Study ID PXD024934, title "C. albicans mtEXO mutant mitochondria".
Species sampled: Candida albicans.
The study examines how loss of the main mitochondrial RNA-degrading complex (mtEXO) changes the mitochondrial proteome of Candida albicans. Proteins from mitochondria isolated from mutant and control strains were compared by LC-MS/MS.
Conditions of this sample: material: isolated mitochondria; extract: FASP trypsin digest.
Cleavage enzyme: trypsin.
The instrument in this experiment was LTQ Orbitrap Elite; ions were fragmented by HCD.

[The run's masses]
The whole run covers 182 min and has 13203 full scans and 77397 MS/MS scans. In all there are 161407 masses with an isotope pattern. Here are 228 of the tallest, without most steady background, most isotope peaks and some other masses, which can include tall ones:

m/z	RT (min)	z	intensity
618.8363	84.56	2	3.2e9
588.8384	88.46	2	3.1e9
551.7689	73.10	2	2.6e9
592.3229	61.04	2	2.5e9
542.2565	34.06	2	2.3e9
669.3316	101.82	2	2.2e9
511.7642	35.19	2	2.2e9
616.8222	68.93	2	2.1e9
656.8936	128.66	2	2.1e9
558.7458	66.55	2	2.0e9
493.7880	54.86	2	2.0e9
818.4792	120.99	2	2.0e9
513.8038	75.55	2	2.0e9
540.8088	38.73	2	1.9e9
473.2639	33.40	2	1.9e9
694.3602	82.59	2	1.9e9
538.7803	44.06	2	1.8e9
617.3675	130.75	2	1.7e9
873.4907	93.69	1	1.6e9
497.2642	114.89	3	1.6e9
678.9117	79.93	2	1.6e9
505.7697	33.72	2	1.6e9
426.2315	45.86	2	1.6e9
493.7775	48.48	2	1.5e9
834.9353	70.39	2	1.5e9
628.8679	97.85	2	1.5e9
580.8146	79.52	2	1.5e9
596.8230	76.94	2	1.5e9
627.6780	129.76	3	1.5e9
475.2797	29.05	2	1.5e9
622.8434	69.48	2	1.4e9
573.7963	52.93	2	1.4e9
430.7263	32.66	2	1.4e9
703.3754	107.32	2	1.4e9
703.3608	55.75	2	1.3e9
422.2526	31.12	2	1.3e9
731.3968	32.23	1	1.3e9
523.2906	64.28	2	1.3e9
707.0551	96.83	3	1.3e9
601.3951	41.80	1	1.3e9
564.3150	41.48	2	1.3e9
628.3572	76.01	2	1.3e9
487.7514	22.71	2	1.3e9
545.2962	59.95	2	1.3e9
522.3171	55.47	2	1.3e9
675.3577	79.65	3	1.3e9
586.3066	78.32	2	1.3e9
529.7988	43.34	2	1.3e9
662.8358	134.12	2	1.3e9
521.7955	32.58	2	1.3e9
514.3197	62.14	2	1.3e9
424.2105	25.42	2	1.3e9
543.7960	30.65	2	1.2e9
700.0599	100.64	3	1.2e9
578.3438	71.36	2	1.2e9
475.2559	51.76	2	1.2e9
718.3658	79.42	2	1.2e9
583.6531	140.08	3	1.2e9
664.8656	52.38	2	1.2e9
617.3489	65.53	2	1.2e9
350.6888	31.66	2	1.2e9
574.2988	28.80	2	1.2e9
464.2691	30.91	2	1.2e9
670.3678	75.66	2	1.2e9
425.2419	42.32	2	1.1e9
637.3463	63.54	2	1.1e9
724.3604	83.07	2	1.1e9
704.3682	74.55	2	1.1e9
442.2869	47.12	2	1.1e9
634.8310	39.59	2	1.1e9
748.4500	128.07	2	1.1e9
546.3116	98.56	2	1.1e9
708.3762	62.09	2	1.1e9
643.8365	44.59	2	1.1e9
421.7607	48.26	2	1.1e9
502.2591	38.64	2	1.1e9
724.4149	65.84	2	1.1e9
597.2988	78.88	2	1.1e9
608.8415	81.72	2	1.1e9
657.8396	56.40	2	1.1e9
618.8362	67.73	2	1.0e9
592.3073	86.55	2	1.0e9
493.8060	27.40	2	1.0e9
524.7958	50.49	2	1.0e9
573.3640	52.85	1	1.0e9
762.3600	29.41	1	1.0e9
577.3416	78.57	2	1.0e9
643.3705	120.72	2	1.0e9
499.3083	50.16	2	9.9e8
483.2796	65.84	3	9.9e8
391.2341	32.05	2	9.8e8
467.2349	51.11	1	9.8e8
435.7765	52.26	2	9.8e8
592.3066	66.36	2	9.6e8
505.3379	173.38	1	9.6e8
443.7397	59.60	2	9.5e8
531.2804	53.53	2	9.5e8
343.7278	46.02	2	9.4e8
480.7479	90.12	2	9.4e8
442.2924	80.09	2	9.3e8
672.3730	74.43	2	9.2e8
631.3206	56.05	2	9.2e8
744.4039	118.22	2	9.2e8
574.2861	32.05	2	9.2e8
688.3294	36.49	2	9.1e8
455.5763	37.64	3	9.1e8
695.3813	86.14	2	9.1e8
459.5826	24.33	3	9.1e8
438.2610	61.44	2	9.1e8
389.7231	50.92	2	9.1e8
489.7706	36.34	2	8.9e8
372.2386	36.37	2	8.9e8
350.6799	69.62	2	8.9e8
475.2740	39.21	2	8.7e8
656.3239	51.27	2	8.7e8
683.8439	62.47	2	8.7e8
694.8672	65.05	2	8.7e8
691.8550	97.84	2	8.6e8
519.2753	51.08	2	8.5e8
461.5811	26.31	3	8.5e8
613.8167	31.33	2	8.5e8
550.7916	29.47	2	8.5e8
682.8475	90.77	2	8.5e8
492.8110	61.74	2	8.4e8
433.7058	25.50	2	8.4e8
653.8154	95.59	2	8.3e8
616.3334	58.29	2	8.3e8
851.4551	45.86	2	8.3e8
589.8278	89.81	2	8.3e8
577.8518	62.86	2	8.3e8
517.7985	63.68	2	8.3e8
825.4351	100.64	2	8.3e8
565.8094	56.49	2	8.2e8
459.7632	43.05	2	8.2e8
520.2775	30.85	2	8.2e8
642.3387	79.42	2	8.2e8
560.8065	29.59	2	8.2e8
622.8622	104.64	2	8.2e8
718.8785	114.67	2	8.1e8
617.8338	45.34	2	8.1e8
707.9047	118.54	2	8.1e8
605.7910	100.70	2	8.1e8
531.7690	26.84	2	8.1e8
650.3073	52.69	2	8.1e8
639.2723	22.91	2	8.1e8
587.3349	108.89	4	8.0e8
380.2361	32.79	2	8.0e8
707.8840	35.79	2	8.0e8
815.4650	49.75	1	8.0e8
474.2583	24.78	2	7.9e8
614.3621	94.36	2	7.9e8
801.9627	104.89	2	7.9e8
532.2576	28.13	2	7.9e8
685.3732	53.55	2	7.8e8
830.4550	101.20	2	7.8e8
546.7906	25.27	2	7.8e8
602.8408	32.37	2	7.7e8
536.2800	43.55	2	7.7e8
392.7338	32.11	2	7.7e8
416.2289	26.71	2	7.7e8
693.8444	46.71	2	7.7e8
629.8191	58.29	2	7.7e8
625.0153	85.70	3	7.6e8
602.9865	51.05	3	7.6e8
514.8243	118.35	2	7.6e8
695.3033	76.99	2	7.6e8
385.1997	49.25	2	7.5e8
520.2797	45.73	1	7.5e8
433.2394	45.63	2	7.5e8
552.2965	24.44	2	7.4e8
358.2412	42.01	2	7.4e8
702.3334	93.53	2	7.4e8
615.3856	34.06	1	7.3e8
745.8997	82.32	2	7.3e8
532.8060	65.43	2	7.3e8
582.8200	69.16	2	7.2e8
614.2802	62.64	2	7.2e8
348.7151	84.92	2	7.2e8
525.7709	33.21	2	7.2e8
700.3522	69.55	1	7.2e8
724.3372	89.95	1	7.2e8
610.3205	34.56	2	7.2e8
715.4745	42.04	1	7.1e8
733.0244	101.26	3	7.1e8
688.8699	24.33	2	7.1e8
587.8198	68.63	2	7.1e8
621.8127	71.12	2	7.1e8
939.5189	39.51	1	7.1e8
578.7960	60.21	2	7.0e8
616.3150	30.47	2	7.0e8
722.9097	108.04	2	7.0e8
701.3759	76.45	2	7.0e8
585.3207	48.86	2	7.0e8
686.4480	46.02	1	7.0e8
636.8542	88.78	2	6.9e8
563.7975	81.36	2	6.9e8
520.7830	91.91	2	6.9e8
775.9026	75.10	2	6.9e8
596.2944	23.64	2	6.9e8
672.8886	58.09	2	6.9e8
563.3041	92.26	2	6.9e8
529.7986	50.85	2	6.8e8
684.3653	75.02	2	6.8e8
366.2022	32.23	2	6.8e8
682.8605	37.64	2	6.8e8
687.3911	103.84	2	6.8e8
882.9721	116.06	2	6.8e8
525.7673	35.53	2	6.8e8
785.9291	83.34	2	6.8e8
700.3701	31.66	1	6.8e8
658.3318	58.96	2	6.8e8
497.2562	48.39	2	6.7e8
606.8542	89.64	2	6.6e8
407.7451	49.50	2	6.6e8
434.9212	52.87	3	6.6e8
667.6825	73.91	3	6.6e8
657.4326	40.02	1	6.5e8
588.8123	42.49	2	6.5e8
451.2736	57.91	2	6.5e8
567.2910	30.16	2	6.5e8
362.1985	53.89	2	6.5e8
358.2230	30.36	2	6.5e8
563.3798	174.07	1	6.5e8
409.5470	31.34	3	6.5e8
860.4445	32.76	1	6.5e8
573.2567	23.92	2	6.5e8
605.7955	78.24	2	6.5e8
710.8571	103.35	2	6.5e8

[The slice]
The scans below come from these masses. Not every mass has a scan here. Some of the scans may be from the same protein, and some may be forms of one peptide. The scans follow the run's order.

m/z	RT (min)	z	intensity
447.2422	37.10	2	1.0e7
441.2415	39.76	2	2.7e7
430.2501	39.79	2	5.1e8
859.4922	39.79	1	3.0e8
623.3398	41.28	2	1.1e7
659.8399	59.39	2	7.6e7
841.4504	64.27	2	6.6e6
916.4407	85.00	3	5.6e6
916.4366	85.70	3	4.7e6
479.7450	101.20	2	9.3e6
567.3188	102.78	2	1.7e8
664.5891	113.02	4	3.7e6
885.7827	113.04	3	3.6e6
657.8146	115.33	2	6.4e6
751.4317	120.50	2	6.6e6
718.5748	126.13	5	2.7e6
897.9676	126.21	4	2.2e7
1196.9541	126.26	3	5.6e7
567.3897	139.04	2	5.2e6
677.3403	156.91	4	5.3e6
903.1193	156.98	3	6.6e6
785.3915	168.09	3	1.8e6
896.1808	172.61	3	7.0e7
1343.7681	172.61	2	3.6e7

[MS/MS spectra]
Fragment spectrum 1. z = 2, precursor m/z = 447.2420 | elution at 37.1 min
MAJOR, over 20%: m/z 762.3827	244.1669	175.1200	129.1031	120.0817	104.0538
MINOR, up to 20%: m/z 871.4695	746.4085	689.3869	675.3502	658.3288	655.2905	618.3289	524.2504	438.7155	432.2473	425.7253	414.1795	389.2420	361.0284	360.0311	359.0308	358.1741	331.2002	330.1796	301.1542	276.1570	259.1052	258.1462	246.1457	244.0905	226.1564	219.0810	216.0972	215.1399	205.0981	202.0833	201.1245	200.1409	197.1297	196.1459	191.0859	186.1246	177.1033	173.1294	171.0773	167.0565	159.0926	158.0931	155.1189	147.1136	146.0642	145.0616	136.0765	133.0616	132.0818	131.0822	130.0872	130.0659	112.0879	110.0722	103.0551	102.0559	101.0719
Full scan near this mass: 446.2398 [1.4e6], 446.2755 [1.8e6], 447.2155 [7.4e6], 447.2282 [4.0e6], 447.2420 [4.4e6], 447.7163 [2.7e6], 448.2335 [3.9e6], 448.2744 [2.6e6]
Leading candidate: FGSNVIEK
Chance of being right: 99%
Other possibilities: none
Fragment annotation:
immonium E	102.0559
immonium F	120.0817
y1-H2O	129.1031
y1-NH3	130.0872
y1	147.1136
a2	177.1033
b2	205.0981
y2-H2O	258.1462
int GSN	259.1052
y2	276.1570
int SNV	301.1542
int GSNV	358.1741
y3	389.2420
b6	618.3289
y6	689.3869
y7	746.4085
Likely co-fragmented peptide: MSGWTSPK [z=2] - b2 219.0810, y2 244.1669, y3 331.2002, y4 432.2473, y6 675.3502, y7 762.3827

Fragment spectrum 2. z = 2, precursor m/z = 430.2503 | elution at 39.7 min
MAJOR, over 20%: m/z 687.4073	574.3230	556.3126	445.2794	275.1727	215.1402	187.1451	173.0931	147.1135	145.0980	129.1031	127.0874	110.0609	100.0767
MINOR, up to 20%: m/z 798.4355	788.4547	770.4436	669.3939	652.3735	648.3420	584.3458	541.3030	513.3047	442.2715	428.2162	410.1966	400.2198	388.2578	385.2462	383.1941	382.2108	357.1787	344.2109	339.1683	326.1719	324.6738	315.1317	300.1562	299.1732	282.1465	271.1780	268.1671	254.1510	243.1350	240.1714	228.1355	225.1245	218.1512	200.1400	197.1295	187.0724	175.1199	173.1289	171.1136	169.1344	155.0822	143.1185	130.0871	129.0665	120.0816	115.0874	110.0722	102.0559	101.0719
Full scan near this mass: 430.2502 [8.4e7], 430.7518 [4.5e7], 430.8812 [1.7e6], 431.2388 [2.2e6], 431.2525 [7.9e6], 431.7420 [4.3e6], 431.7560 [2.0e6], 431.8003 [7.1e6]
Leading candidate: ATLEGLGAK
Chance of being right: 99%
Other possibilities: none
Fragment annotation:
int GA-CO	101.0719
immonium E	102.0559
int GA	129.0665
y1-H2O	129.1031
y1-NH3	130.0871
int GL-CO	143.1185
a2	145.0980
y1	147.1135
b2-H2O	155.0822
int GL	171.1136
b2	173.0931
int EG	187.0724
int TL-CO	187.1451
int TL-H2O	197.1295
y2-H2O	200.1400
int TL	215.1402
y2	218.1512
int LE-H2O	225.1245
int GLG	228.1355
int LE	243.1350
b3-H2O	268.1671
y3	275.1727
int LEG-H2O	282.1465
int GLGA	299.1732
int LEG	300.1562
y7++	344.2109
int EGLG	357.1787
y4	388.2578
y5	445.2794
y6-H2O	556.3126
y6	574.3230
y7-H2O	669.3939
y7	687.4073
y8-H2O	770.4436
y8	788.4547

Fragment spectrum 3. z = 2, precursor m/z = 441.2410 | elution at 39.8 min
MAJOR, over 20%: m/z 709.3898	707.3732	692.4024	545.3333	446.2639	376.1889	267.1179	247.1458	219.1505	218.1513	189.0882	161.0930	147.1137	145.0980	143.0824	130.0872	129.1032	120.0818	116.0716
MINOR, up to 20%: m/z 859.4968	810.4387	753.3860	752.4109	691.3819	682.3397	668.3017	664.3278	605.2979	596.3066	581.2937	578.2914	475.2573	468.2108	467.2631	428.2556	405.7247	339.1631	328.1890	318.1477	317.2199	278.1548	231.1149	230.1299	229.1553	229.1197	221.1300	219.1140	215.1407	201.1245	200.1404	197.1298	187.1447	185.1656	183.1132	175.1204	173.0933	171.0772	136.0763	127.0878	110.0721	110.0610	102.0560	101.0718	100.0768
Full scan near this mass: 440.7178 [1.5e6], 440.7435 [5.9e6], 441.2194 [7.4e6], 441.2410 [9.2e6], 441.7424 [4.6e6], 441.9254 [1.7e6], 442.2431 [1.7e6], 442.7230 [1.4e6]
Relative to scan 2, this peptide measures about 21.98 Da heavier. The peaks in common include that scan's b2, y1 and y2. Moved by the same mass: that scan's y6 to 596.3066, y7 to 709.3898, y8 to 810.4387.
Leading candidate: ATLEGLGAK with a sodium ion in place of a proton (+21.982 Da) (unlocalised)
Chance of being right: 90%
Other possibilities: none
Fragment annotation:
y1-H2O	129.1032
y1-NH3	130.0872
a2	145.0980
y1	147.1137
b2	173.0933
y2-H2O	200.1404
y2-NH3	201.1245
y2	218.1513
y8++	405.7247
y5-NH3	428.2556
y6-H2O	578.2914
y6	596.3066
b7	664.3278
y7-H2O	691.3819
y7	709.3898
y8	810.4387

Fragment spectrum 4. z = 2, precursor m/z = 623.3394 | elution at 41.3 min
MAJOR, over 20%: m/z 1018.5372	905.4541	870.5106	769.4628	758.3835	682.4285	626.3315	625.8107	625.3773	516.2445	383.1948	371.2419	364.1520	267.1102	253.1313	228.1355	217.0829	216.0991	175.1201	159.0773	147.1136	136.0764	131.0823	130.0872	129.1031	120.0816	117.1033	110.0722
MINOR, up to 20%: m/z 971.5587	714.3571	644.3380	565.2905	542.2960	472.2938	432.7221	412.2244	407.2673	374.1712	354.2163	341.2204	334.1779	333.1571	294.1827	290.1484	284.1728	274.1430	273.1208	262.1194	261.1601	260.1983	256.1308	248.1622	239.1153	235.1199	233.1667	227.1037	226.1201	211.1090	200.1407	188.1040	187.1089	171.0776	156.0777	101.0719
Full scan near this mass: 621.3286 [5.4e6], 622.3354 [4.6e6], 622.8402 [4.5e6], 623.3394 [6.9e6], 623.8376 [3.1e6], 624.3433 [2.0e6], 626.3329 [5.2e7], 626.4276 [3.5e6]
Leading candidate: VQLFNKPEDR
Chance of being right: 99%
Other possibilities: none
Fragment annotation:
immonium Q	101.0719
immonium F	120.0816
y1	175.1201
a2	200.1407
b2-NH3	211.1090
b2	228.1355
y2-NH3	273.1208
y2	290.1484
b3	341.2204
y4	516.2445
y9-NH3++	565.2905
y5-H2O	626.3315
y5	644.3380
y6	758.3835
y7	905.4541
y8	1018.5372

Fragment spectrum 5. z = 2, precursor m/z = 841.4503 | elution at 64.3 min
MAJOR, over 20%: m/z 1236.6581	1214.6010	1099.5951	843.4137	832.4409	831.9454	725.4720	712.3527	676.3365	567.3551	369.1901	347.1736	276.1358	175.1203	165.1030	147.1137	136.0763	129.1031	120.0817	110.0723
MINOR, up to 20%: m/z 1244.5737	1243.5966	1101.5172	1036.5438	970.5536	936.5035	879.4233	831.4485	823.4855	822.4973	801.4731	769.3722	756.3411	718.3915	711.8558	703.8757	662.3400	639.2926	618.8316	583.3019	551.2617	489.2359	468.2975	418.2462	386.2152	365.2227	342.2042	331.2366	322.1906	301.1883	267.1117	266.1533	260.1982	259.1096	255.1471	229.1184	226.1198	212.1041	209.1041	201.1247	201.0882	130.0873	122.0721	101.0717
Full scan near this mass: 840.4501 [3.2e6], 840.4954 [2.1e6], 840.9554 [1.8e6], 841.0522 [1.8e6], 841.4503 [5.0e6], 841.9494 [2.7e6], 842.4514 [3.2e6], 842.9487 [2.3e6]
Leading candidate: FQAVHEFQNLHAIK
Chance of being right: 99%
Other possibilities: none
Fragment annotation:
immonium Q	101.0717
immonium H	110.0723
immonium F	120.0817
y1-H2O	129.1031
y1-NH3	130.0873
y1	147.1137
int HA	209.1041
b2-NH3	259.1096
y2	260.1982
int HE	267.1117
b2	276.1358
int LHA	322.1906
y3	331.2366
b3	347.1736
y4	468.2975
b9++	551.2617
b5	583.3019
y10++	618.8316
b11++	676.3365
b12++	711.8558
b6	712.3527
y7	823.4855
precursor-H2O++	832.4409
y8	970.5536
y9	1099.5951
b9	1101.5172
b10	1214.6010
y10	1236.6581

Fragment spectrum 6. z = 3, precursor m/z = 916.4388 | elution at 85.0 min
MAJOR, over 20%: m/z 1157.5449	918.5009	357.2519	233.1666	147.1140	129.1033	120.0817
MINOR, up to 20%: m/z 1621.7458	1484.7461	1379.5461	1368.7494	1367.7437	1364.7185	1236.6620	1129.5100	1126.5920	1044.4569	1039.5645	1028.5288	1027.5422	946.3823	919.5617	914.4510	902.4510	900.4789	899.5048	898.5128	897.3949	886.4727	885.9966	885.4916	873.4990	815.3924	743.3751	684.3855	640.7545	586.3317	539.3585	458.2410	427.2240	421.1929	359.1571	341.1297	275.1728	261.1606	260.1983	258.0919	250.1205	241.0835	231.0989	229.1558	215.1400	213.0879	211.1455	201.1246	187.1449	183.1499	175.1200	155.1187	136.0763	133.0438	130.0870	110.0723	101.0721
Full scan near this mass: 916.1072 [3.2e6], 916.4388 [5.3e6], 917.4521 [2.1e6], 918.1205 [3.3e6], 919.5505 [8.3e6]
Leading candidate: YPNTDHHGNDEVPTIDELIKPADR with an M+1 precursor
Chance of being right: 40%
Other possibilities: YPN(+0.98)TDHHGNDEVPTIDELIKPADR - 10%; YPNTDHHGN(+0.98)DEVPTIDELIKPADR - 10%
Deamidation and a 13C precursor both add about 1 Da.
Fragment annotation (first sequence):
immonium H	110.0723
immonium Y	136.0763
y1	175.1200
y4	458.2410
y5	586.3317
b11++	640.7545
y12++	684.3855
y9-NH3	1039.5645
y12	1367.7437
y12 M+1	1368.7494
b12	1379.5461

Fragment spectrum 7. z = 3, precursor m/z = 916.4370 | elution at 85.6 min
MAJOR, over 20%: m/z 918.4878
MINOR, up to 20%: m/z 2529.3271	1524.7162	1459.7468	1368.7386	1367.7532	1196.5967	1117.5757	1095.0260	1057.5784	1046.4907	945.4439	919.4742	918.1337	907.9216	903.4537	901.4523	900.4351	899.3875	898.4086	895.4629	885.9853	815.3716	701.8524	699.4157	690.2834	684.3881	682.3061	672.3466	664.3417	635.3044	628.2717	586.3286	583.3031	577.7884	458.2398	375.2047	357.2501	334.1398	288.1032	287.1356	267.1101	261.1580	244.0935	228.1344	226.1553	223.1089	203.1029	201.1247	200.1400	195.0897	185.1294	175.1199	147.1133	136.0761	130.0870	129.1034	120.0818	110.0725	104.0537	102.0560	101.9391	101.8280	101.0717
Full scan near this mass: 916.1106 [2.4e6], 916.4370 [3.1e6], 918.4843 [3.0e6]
Leading candidate: YPNTDHHGNDEVPTIDELIKPADR with an M+1 precursor
Chance of being right: 25%
Other possibilities: YPNTDHHGN(+0.98)DEVPTIDELIKPADR - 20%; YPN(+0.98)TDHHGNDEVPTIDELIKPADR - 15%
Deamidation and a 13C precursor both add about 1 Da.
Fragment annotation (first sequence):
immonium E	102.0560
immonium H	110.0725
immonium Y	136.0761
y1	175.1199
y4	458.2398
y5	586.3286
y12++	684.3881
b12++	690.2834
y6	699.4157
y12	1367.7532

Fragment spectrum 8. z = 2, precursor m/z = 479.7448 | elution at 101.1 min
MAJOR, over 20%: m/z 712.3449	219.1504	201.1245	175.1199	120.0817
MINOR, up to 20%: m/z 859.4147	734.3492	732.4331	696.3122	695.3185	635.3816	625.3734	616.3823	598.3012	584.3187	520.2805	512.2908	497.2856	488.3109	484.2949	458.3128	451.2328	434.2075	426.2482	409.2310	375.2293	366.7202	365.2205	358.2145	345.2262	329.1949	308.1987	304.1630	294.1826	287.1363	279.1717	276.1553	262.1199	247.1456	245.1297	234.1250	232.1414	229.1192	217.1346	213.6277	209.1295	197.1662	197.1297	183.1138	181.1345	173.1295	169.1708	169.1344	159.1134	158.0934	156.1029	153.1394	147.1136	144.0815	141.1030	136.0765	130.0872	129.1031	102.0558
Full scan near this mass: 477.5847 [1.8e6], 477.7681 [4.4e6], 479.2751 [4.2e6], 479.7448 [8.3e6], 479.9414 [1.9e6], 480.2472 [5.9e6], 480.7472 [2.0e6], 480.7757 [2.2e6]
Leading candidate: VFNFFER
Chance of being right: 99%
Other possibilities: none
Fragment annotation:
immonium E	102.0558
immonium F	120.0817
y1-NH3	158.0934
y1	175.1199
a2	219.1504
int FN-CO	234.1250
b2	247.1456
int FN	262.1199
y2-NH3	287.1363
y2	304.1630
y3-NH3	434.2075
y3	451.2328
y4	598.3012
y5-NH3	695.3185
y5	712.3449
y6	859.4147

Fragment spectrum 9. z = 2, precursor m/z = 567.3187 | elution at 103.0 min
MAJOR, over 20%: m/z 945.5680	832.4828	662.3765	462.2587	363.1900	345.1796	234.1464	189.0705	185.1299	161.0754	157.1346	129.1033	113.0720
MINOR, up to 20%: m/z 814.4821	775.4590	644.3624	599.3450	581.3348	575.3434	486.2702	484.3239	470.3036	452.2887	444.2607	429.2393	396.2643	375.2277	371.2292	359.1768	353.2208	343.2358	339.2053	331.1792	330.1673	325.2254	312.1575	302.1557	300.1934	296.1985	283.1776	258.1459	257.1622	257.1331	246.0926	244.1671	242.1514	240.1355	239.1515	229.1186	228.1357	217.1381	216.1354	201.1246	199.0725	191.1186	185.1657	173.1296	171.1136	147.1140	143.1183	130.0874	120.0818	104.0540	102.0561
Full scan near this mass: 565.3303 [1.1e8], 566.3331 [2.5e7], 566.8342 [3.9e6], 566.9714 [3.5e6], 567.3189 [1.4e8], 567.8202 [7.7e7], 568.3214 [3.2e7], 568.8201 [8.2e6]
Leading candidate: GMLGLSLVESK
Chance of being right: 99%
Other possibilities: none
Fragment annotation:
immonium E	102.0561
immonium M	104.0540
y1-H2O	129.1033
y1-NH3	130.0874
int LG-CO	143.1183
y1	147.1140
a2	161.0754
int LG	171.1136
int LS-CO	173.1296
b2	189.0705
int LS	201.1246
y2-H2O	216.1354
int VE	229.1186
y2	234.1464
int GLS-H2O	240.1355
int GLS	258.1459
int SLV	300.1934
b3	302.1557
a4	331.1792
y3-H2O	345.1796
b4	359.1768
y3	363.1900
int LGLS	371.2292
int SLVE	429.2393
y4	462.2587
y5	575.3434
y6-H2O	644.3624
y6	662.3765
y7	775.4590
y8	832.4828
y9	945.5680

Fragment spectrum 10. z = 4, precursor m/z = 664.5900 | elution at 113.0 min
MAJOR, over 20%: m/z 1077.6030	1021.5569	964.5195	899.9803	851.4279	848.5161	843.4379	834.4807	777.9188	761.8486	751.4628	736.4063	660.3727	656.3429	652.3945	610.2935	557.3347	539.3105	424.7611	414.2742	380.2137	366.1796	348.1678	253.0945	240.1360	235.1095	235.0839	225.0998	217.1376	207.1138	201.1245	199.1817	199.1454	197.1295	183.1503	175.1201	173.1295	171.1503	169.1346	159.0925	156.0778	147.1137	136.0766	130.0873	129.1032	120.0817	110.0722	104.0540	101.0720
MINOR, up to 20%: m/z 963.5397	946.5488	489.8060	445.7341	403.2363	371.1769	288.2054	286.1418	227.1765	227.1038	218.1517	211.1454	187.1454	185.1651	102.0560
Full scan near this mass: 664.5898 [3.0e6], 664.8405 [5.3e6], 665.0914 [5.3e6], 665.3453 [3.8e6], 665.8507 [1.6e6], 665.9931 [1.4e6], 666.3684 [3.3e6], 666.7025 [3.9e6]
Leading candidate: DGLPPIVTHNMVDDSTDPVLNHIR
Chance of being right: 90%
Other possibilities: none
Fragment annotation:
immonium M	104.0540
immonium H	110.0722
y1	175.1201
b3	286.1418
y2	288.2054
y7++	424.7611
y4	539.3105
y5	652.3945
y6	751.4628
y7	848.5161
y8	963.5397

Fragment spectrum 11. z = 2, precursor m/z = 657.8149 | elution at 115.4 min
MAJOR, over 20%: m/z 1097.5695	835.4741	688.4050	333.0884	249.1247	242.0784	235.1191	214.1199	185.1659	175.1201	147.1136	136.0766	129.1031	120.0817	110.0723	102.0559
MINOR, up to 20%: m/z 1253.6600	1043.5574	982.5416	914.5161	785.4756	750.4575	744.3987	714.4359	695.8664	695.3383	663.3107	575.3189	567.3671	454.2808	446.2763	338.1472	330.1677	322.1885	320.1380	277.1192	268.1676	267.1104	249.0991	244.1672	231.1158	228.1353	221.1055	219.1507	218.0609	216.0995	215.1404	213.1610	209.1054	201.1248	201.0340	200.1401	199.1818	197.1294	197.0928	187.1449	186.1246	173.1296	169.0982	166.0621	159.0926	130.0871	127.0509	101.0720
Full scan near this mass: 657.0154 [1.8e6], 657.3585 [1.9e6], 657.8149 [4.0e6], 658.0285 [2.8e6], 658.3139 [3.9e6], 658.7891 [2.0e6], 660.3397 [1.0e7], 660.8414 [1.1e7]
Leading candidate: GC(+57.02)DFFIESLAR
Chance of being right: 99%
Other possibilities: none
Fragment annotation:
immonium E	102.0559
immonium F	120.0817
y1	175.1201
b2	218.0609
int IES	330.1677
b3	333.0884
y4	446.2763
y5	575.3189
y6	688.4050
y7	835.4741
y8	982.5416
y9	1097.5695

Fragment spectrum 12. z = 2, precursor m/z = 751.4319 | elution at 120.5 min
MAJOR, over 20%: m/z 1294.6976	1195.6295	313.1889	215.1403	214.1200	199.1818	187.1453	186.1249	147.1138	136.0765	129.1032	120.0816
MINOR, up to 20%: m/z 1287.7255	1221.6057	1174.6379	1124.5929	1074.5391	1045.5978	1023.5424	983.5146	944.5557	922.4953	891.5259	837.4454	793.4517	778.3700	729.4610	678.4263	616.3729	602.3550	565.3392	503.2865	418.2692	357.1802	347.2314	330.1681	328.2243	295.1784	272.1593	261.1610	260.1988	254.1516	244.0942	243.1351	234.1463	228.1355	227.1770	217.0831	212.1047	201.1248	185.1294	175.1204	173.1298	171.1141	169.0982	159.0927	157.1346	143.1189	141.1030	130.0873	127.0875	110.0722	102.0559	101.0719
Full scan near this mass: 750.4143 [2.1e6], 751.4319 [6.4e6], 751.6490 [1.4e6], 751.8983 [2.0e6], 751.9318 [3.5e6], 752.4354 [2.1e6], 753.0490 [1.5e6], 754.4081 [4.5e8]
Leading candidate: TLLETSQLINELK
Chance of being right: 99%
Other possibilities: none
Fragment annotation:
immonium Q	101.0719
immonium E	102.0559
y1-H2O	129.1032
y1-NH3	130.0873
y1	147.1138
a2	187.1453
b2	215.1403
y2	260.1988
b3	328.2243
int INE	357.1802
y4	503.2865
y5	616.3729
y6	729.4610
y8	944.5557
y9	1045.5978
y10	1174.6379
y11	1287.7255

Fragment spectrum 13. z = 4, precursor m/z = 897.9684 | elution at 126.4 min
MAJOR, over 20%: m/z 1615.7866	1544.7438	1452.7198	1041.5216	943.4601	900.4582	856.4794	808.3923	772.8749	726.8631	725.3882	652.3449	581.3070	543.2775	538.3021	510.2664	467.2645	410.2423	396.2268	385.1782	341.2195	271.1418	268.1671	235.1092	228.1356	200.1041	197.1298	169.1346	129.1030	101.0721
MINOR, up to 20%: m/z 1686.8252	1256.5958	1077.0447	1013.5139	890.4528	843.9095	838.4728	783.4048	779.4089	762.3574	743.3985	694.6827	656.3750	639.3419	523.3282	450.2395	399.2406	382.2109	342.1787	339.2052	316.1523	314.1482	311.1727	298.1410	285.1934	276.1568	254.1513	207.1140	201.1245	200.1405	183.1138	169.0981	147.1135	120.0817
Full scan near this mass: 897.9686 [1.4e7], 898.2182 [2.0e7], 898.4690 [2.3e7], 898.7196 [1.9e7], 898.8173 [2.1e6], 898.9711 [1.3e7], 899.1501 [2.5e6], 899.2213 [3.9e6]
Leading candidate: LNISDISLPVGGAQAAPVAQAAPAEEEVKEEVEEK
Chance of being right: 90%
Other possibilities: none
Fragment annotation:
immonium Q	101.0721
y1-H2O	129.1030
y1	147.1135
a2	200.1405
b2	228.1356
int PVG	254.1513
int APV	268.1671
int AQA	271.1418
y2	276.1568
int PAE	298.1410
int PVGG	311.1727
int GGAQ	314.1482
int ISD	316.1523
int AAPV	339.2052
b3	341.2195
int AQAA	342.1787
int PVGGA	382.2109
int PVAQ	396.2268
b4-H2O	410.2423
int PVAQA	467.2645
int PVGGAQ	510.2664
int PVAQAA	538.3021
b5	543.2775
b6-NH3	639.3419
y19+++	694.6827
b7-H2O	725.3882
b7	743.3985
y6	762.3574
y13++	772.8749
y14++	808.3923
b8-H2O	838.4728
y15++	843.9095
b8	856.4794
y7	890.4528
y17++	943.4601
y19++	1041.5216
y20++	1077.0447
y13	1544.7438
y14	1615.7866
y15	1686.8252

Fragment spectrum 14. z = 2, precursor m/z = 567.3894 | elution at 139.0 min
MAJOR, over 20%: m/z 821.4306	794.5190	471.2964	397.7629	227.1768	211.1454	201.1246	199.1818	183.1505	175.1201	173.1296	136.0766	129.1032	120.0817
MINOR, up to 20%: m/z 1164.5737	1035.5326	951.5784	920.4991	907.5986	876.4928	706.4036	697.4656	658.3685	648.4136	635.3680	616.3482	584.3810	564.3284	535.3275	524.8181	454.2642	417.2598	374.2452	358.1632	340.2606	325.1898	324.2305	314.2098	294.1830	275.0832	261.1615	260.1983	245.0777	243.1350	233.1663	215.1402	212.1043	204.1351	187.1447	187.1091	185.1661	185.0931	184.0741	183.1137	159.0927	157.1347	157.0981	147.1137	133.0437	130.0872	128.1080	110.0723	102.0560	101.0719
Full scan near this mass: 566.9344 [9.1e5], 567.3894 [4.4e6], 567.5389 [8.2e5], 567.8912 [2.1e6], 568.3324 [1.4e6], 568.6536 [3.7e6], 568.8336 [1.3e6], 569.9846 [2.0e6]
Leading candidate: ILLPLLPNIK
Chance of being right: 99%
Other possibilities: none
Fragment annotation:
y1-H2O	129.1032
y1-NH3	130.0872
y1	147.1137
int LP-CO	183.1505
a2	199.1818
int LP	211.1454
int PN	212.1043
b2	227.1768
y2	260.1983
int LLP	324.2305
int LPN	325.1898
b3	340.2606
y3	374.2452
y7++	397.7629
y4-NH3	454.2642
y4	471.2964
int PLLPN	535.3275
y5	584.3810
int PLLPNI	648.4136
y6	697.4656
y7	794.5190
y8	907.5986

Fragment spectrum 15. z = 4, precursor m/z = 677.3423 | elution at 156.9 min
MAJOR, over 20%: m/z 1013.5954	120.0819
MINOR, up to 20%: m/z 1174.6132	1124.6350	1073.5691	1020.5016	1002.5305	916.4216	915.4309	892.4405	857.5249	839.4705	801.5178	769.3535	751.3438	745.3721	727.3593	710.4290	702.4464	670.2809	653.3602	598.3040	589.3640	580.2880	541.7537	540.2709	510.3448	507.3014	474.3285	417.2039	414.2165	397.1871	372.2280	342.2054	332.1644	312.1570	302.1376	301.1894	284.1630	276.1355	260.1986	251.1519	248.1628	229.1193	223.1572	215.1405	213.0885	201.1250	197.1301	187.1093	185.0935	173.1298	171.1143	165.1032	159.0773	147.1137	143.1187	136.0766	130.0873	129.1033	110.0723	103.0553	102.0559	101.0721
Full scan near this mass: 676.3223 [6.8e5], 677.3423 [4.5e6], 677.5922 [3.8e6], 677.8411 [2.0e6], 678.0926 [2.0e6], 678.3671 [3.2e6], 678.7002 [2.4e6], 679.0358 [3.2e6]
Leading candidate: SATHSADVFTTVSDITAYEAEHLLK
Chance of being right: 99%
Other possibilities: none
Fragment annotation:
immonium E	102.0559
immonium H	110.0723
immonium F	120.0819
y1-H2O	129.1033
y1-NH3	130.0873
immonium Y	136.0766
y1	147.1137
b2	159.0773
int TV-CO	173.1298
int VS	187.1093
int IT-H2O	197.1301
int TV	201.1250
int IT	215.1405
int HL-CO	223.1572
int DI	229.1193
int HL	251.1519
y2	260.1986
int VSD	302.1376
b4	397.1871
int SDIT	417.2039
y4	510.3448
b7	670.2809
y6	710.4290
b8-H2O	751.3438
b8	769.3535
y7	839.4705
b9	916.4216
y8	1002.5305
y9	1073.5691
y10	1174.6132

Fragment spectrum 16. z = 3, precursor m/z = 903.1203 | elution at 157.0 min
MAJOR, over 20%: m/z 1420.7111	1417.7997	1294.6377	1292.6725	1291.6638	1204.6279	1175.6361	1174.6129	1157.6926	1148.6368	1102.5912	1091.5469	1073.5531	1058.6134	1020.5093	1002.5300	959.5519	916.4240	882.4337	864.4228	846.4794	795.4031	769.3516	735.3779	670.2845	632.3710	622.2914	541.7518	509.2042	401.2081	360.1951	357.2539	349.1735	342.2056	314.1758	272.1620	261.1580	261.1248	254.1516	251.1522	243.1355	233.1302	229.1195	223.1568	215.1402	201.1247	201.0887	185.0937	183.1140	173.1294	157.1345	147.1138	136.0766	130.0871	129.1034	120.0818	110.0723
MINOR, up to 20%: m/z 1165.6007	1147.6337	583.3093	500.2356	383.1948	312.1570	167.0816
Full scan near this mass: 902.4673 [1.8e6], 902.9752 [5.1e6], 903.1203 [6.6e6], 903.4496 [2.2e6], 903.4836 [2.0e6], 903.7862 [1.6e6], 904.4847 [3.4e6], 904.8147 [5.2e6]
Leading candidate: SATHSADVFTTVSDITAYEAEHLLK with an M+1 precursor
Chance of being right: 90%
Other possibilities: none
Fragment annotation:
immonium H	110.0723
immonium F	120.0818
y1-H2O	129.1034
y1-NH3	130.0871
immonium Y	136.0766
y1	147.1138
int DITA	401.2081
b10-H2O++	500.2356
b7	670.2845
b8	769.3516
b9	916.4240
y8	1002.5300
y9	1073.5531
y10	1174.6129

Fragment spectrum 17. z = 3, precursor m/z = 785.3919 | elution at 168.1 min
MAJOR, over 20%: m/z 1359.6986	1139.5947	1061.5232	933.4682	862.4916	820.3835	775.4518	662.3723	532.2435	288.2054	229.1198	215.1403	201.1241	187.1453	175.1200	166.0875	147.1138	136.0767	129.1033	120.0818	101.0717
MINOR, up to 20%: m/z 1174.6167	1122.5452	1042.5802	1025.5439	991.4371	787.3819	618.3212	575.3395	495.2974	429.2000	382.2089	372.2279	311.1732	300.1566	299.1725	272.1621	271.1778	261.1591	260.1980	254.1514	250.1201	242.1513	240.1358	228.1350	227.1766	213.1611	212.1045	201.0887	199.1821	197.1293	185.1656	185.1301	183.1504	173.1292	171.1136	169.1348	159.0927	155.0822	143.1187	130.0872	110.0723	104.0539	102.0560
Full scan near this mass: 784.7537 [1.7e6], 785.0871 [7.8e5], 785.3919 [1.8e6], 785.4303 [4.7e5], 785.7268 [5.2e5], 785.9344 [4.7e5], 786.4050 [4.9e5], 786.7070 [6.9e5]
Leading candidate: no reliable match

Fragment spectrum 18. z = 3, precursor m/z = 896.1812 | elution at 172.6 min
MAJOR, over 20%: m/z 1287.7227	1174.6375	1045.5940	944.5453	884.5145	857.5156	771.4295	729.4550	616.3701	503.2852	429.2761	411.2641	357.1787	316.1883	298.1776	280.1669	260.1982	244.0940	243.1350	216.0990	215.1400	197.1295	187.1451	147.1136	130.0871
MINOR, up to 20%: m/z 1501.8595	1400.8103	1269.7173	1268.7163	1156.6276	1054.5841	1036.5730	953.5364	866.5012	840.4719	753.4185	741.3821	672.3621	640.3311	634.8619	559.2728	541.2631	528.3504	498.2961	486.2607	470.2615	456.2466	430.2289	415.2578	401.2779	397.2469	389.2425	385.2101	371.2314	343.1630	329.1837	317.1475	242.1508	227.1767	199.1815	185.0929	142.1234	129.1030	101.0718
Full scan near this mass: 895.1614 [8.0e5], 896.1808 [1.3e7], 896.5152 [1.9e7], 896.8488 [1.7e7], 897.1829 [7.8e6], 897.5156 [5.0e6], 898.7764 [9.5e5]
Compared with scan 12, the neutral mass is about 1184.67 Da heavier. The peaks in common include scan 12's y2, y4, y5, y6, y8, y9, y10 and y11.
Leading candidate: ITTIVDQISTLTLLETSQLINELK
Chance of being right: 99%
Other possibilities: none
Fragment annotation:
immonium Q	101.0718
y1-H2O	129.1030
y1-NH3	130.0871
y1	147.1136
a2	187.1451
b2-H2O	197.1295
int LL-CO	199.1815
b2	215.1400
int SQ	216.0990
int LL	227.1767
int QI	242.1508
int LE	243.1350
int DQ	244.0940
y2	260.1982
b3-H2O	298.1776
b3	316.1883
int TSQ	317.1475
int QIS	329.1837
int VDQ	343.1630
int DQI	357.1787
y3-H2O	371.2314
y3	389.2425
a4	401.2779
b4-H2O	411.2641
int TTIV	415.2578
b4	429.2761
int QIST	430.2289
int IVDQ	456.2466
int LINE	470.2615
y4-NH3	486.2607
y4	503.2852
y5	616.3701
y6	729.4550
b7-H2O	753.4185
b7	771.4295
y7	857.5156
b8-H2O	866.5012
b8	884.5145
y8	944.5453
b9-H2O	953.5364
y9	1045.5940
b10-H2O	1054.5841
y10-H2O	1156.6276
y10	1174.6375
b12-H2O	1268.7163
b12-H2O M+1	1269.7173
y11	1287.7227
y12	1400.8103
y13	1501.8595

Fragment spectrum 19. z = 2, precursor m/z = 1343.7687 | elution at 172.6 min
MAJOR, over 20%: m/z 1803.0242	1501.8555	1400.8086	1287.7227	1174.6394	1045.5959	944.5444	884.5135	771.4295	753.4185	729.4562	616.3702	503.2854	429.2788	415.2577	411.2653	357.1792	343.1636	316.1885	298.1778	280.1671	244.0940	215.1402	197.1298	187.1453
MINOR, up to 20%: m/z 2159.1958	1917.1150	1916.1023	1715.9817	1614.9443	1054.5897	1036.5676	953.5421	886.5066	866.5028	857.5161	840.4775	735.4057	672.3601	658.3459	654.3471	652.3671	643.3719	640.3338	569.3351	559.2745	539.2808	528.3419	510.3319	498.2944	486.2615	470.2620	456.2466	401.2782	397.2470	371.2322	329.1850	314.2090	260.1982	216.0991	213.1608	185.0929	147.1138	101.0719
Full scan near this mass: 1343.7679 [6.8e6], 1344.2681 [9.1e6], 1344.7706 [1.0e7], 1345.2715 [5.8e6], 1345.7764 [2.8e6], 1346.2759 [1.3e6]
The same neutral mass as scan 18, at another charge and at about the same time. Recurring here: that scan's y6, y7, y8, y9, y10, y11, y12 and y13.
Leading candidate: ITTIVDQISTLTLLETSQLINELK
Chance of being right: 99%
Other possibilities: none
Fragment annotation:
immonium Q	101.0719
y1	147.1138
a2	187.1453
b2-H2O	197.1298
int IV	213.1608
b2	215.1402
int SQ	216.0991
int DQ	244.0940
y2	260.1982
b3-H2O	298.1778
int TIV	314.2090
b3	316.1885
int QIS	329.1850
int VDQ	343.1636
int DQI	357.1792
y3-H2O	371.2322
b4-H2O	411.2653
int TTIV	415.2577
int IVDQ	456.2466
int LINE	470.2620
y4-NH3	486.2615
y4	503.2854
b5-H2O	510.3319
b5	528.3419
y5	616.3702
b6	643.3719
y6	729.4562
b7-H2O	753.4185
b7	771.4295
y7	857.5161
b8-H2O	866.5028
b8	884.5135
y8	944.5444
b9-H2O	953.5421
y9	1045.5959
b10-H2O	1054.5897
y10	1174.6394
y11	1287.7227
y12	1400.8086
y13	1501.8555
y14	1614.9443
y15	1715.9817
y16	1803.0242
y17	1916.1023
y17 M+1	1917.1150
y19	2159.1958

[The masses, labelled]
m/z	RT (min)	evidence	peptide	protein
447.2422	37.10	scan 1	FGSNVIEK	PUM-HD domain-containing protein (A0A1D8PJ46)
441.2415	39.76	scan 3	ATLEGLGAK, carrying a sodium ion in place of a proton (+21.982 Da) at an undetermined site	Mitochondrial nucleoid protein (Q59Z25)
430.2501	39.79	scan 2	ATLEGLGAK	Mitochondrial nucleoid protein (Q59Z25)
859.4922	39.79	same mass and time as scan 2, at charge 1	ATLEGLGAK	Mitochondrial nucleoid protein (Q59Z25)
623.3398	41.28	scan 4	VQLFNKPEDR	GSY1
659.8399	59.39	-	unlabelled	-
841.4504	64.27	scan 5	FQAVHEFQNLHAIK	GSY1
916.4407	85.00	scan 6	YPNTDHHGNDEVPTIDELIKPADR with an M+1 precursor (only a guess)	GSY1, if the peptide is right
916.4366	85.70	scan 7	YPNTDHHGNDEVPTIDELIKPADR with an M+1 precursor (only a guess)	GSY1, if the peptide is right
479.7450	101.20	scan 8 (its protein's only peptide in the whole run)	VFNFFER	FYVE-type domain-containing protein (A0A1D8PGH2) (rests on one peptide)
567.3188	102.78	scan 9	GMLGLSLVESK	Mitochondrial nucleoid protein (Q59Z25)
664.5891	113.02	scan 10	DGLPPIVTHNMVDDSTDPVLNHIR	GSY1
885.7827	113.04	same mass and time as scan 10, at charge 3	DGLPPIVTHNMVDDSTDPVLNHIR	GSY1
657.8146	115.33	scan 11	GC(+57.02)DFFIESLAR	GSY1
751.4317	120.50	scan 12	TLLETSQLINELK	Mitochondrial nucleoid protein (Q59Z25)
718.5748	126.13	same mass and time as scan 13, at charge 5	LNISDISLPVGGAQAAPVAQAAPAEEEVKEEVEEK	Mitochondrial nucleoid protein (Q59Z25)
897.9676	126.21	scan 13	LNISDISLPVGGAQAAPVAQAAPAEEEVKEEVEEK	Mitochondrial nucleoid protein (Q59Z25)
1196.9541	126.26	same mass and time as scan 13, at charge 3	LNISDISLPVGGAQAAPVAQAAPAEEEVKEEVEEK	Mitochondrial nucleoid protein (Q59Z25)
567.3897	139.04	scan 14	ILLPLLPNIK	PUM-HD domain-containing protein (A0A1D8PJ46)
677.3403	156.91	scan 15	SATHSADVFTTVSDITAYEAEHLLK	GSY1
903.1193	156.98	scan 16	SATHSADVFTTVSDITAYEAEHLLK with an M+1 precursor	GSY1
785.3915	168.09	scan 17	unlabelled	-
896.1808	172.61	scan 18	ITTIVDQISTLTLLETSQLINELK	Mitochondrial nucleoid protein (Q59Z25)
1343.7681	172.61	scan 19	ITTIVDQISTLTLLETSQLINELK	Mitochondrial nucleoid protein (Q59Z25)

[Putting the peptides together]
- Scans 1 and 14: 2 peptides of PUM-HD domain-containing protein (CAALFM_C300730WA, A0A1D8PJ46). These scans cover residues 698-705 and 760-769 of its 783 residues.
- Scans 2, 3, 9, 12, 13, 18 and 19: 5 peptides of Mitochondrial nucleoid protein (CAALFM_C207190CA, Q59Z25). These scans cover residues 44-67, 70-104, 128-138 and 162-170 of its 174 residues.
- Scans 4, 5, 10, 11, 15 and 16: 5 peptides of Glycogen [starch] synthase (GSY1, Q5A850). These scans cover residues 227-251, 267-280, 318-328, 427-450 and 452-461 of its 661 residues. Scans 6 and 7 may belong here too.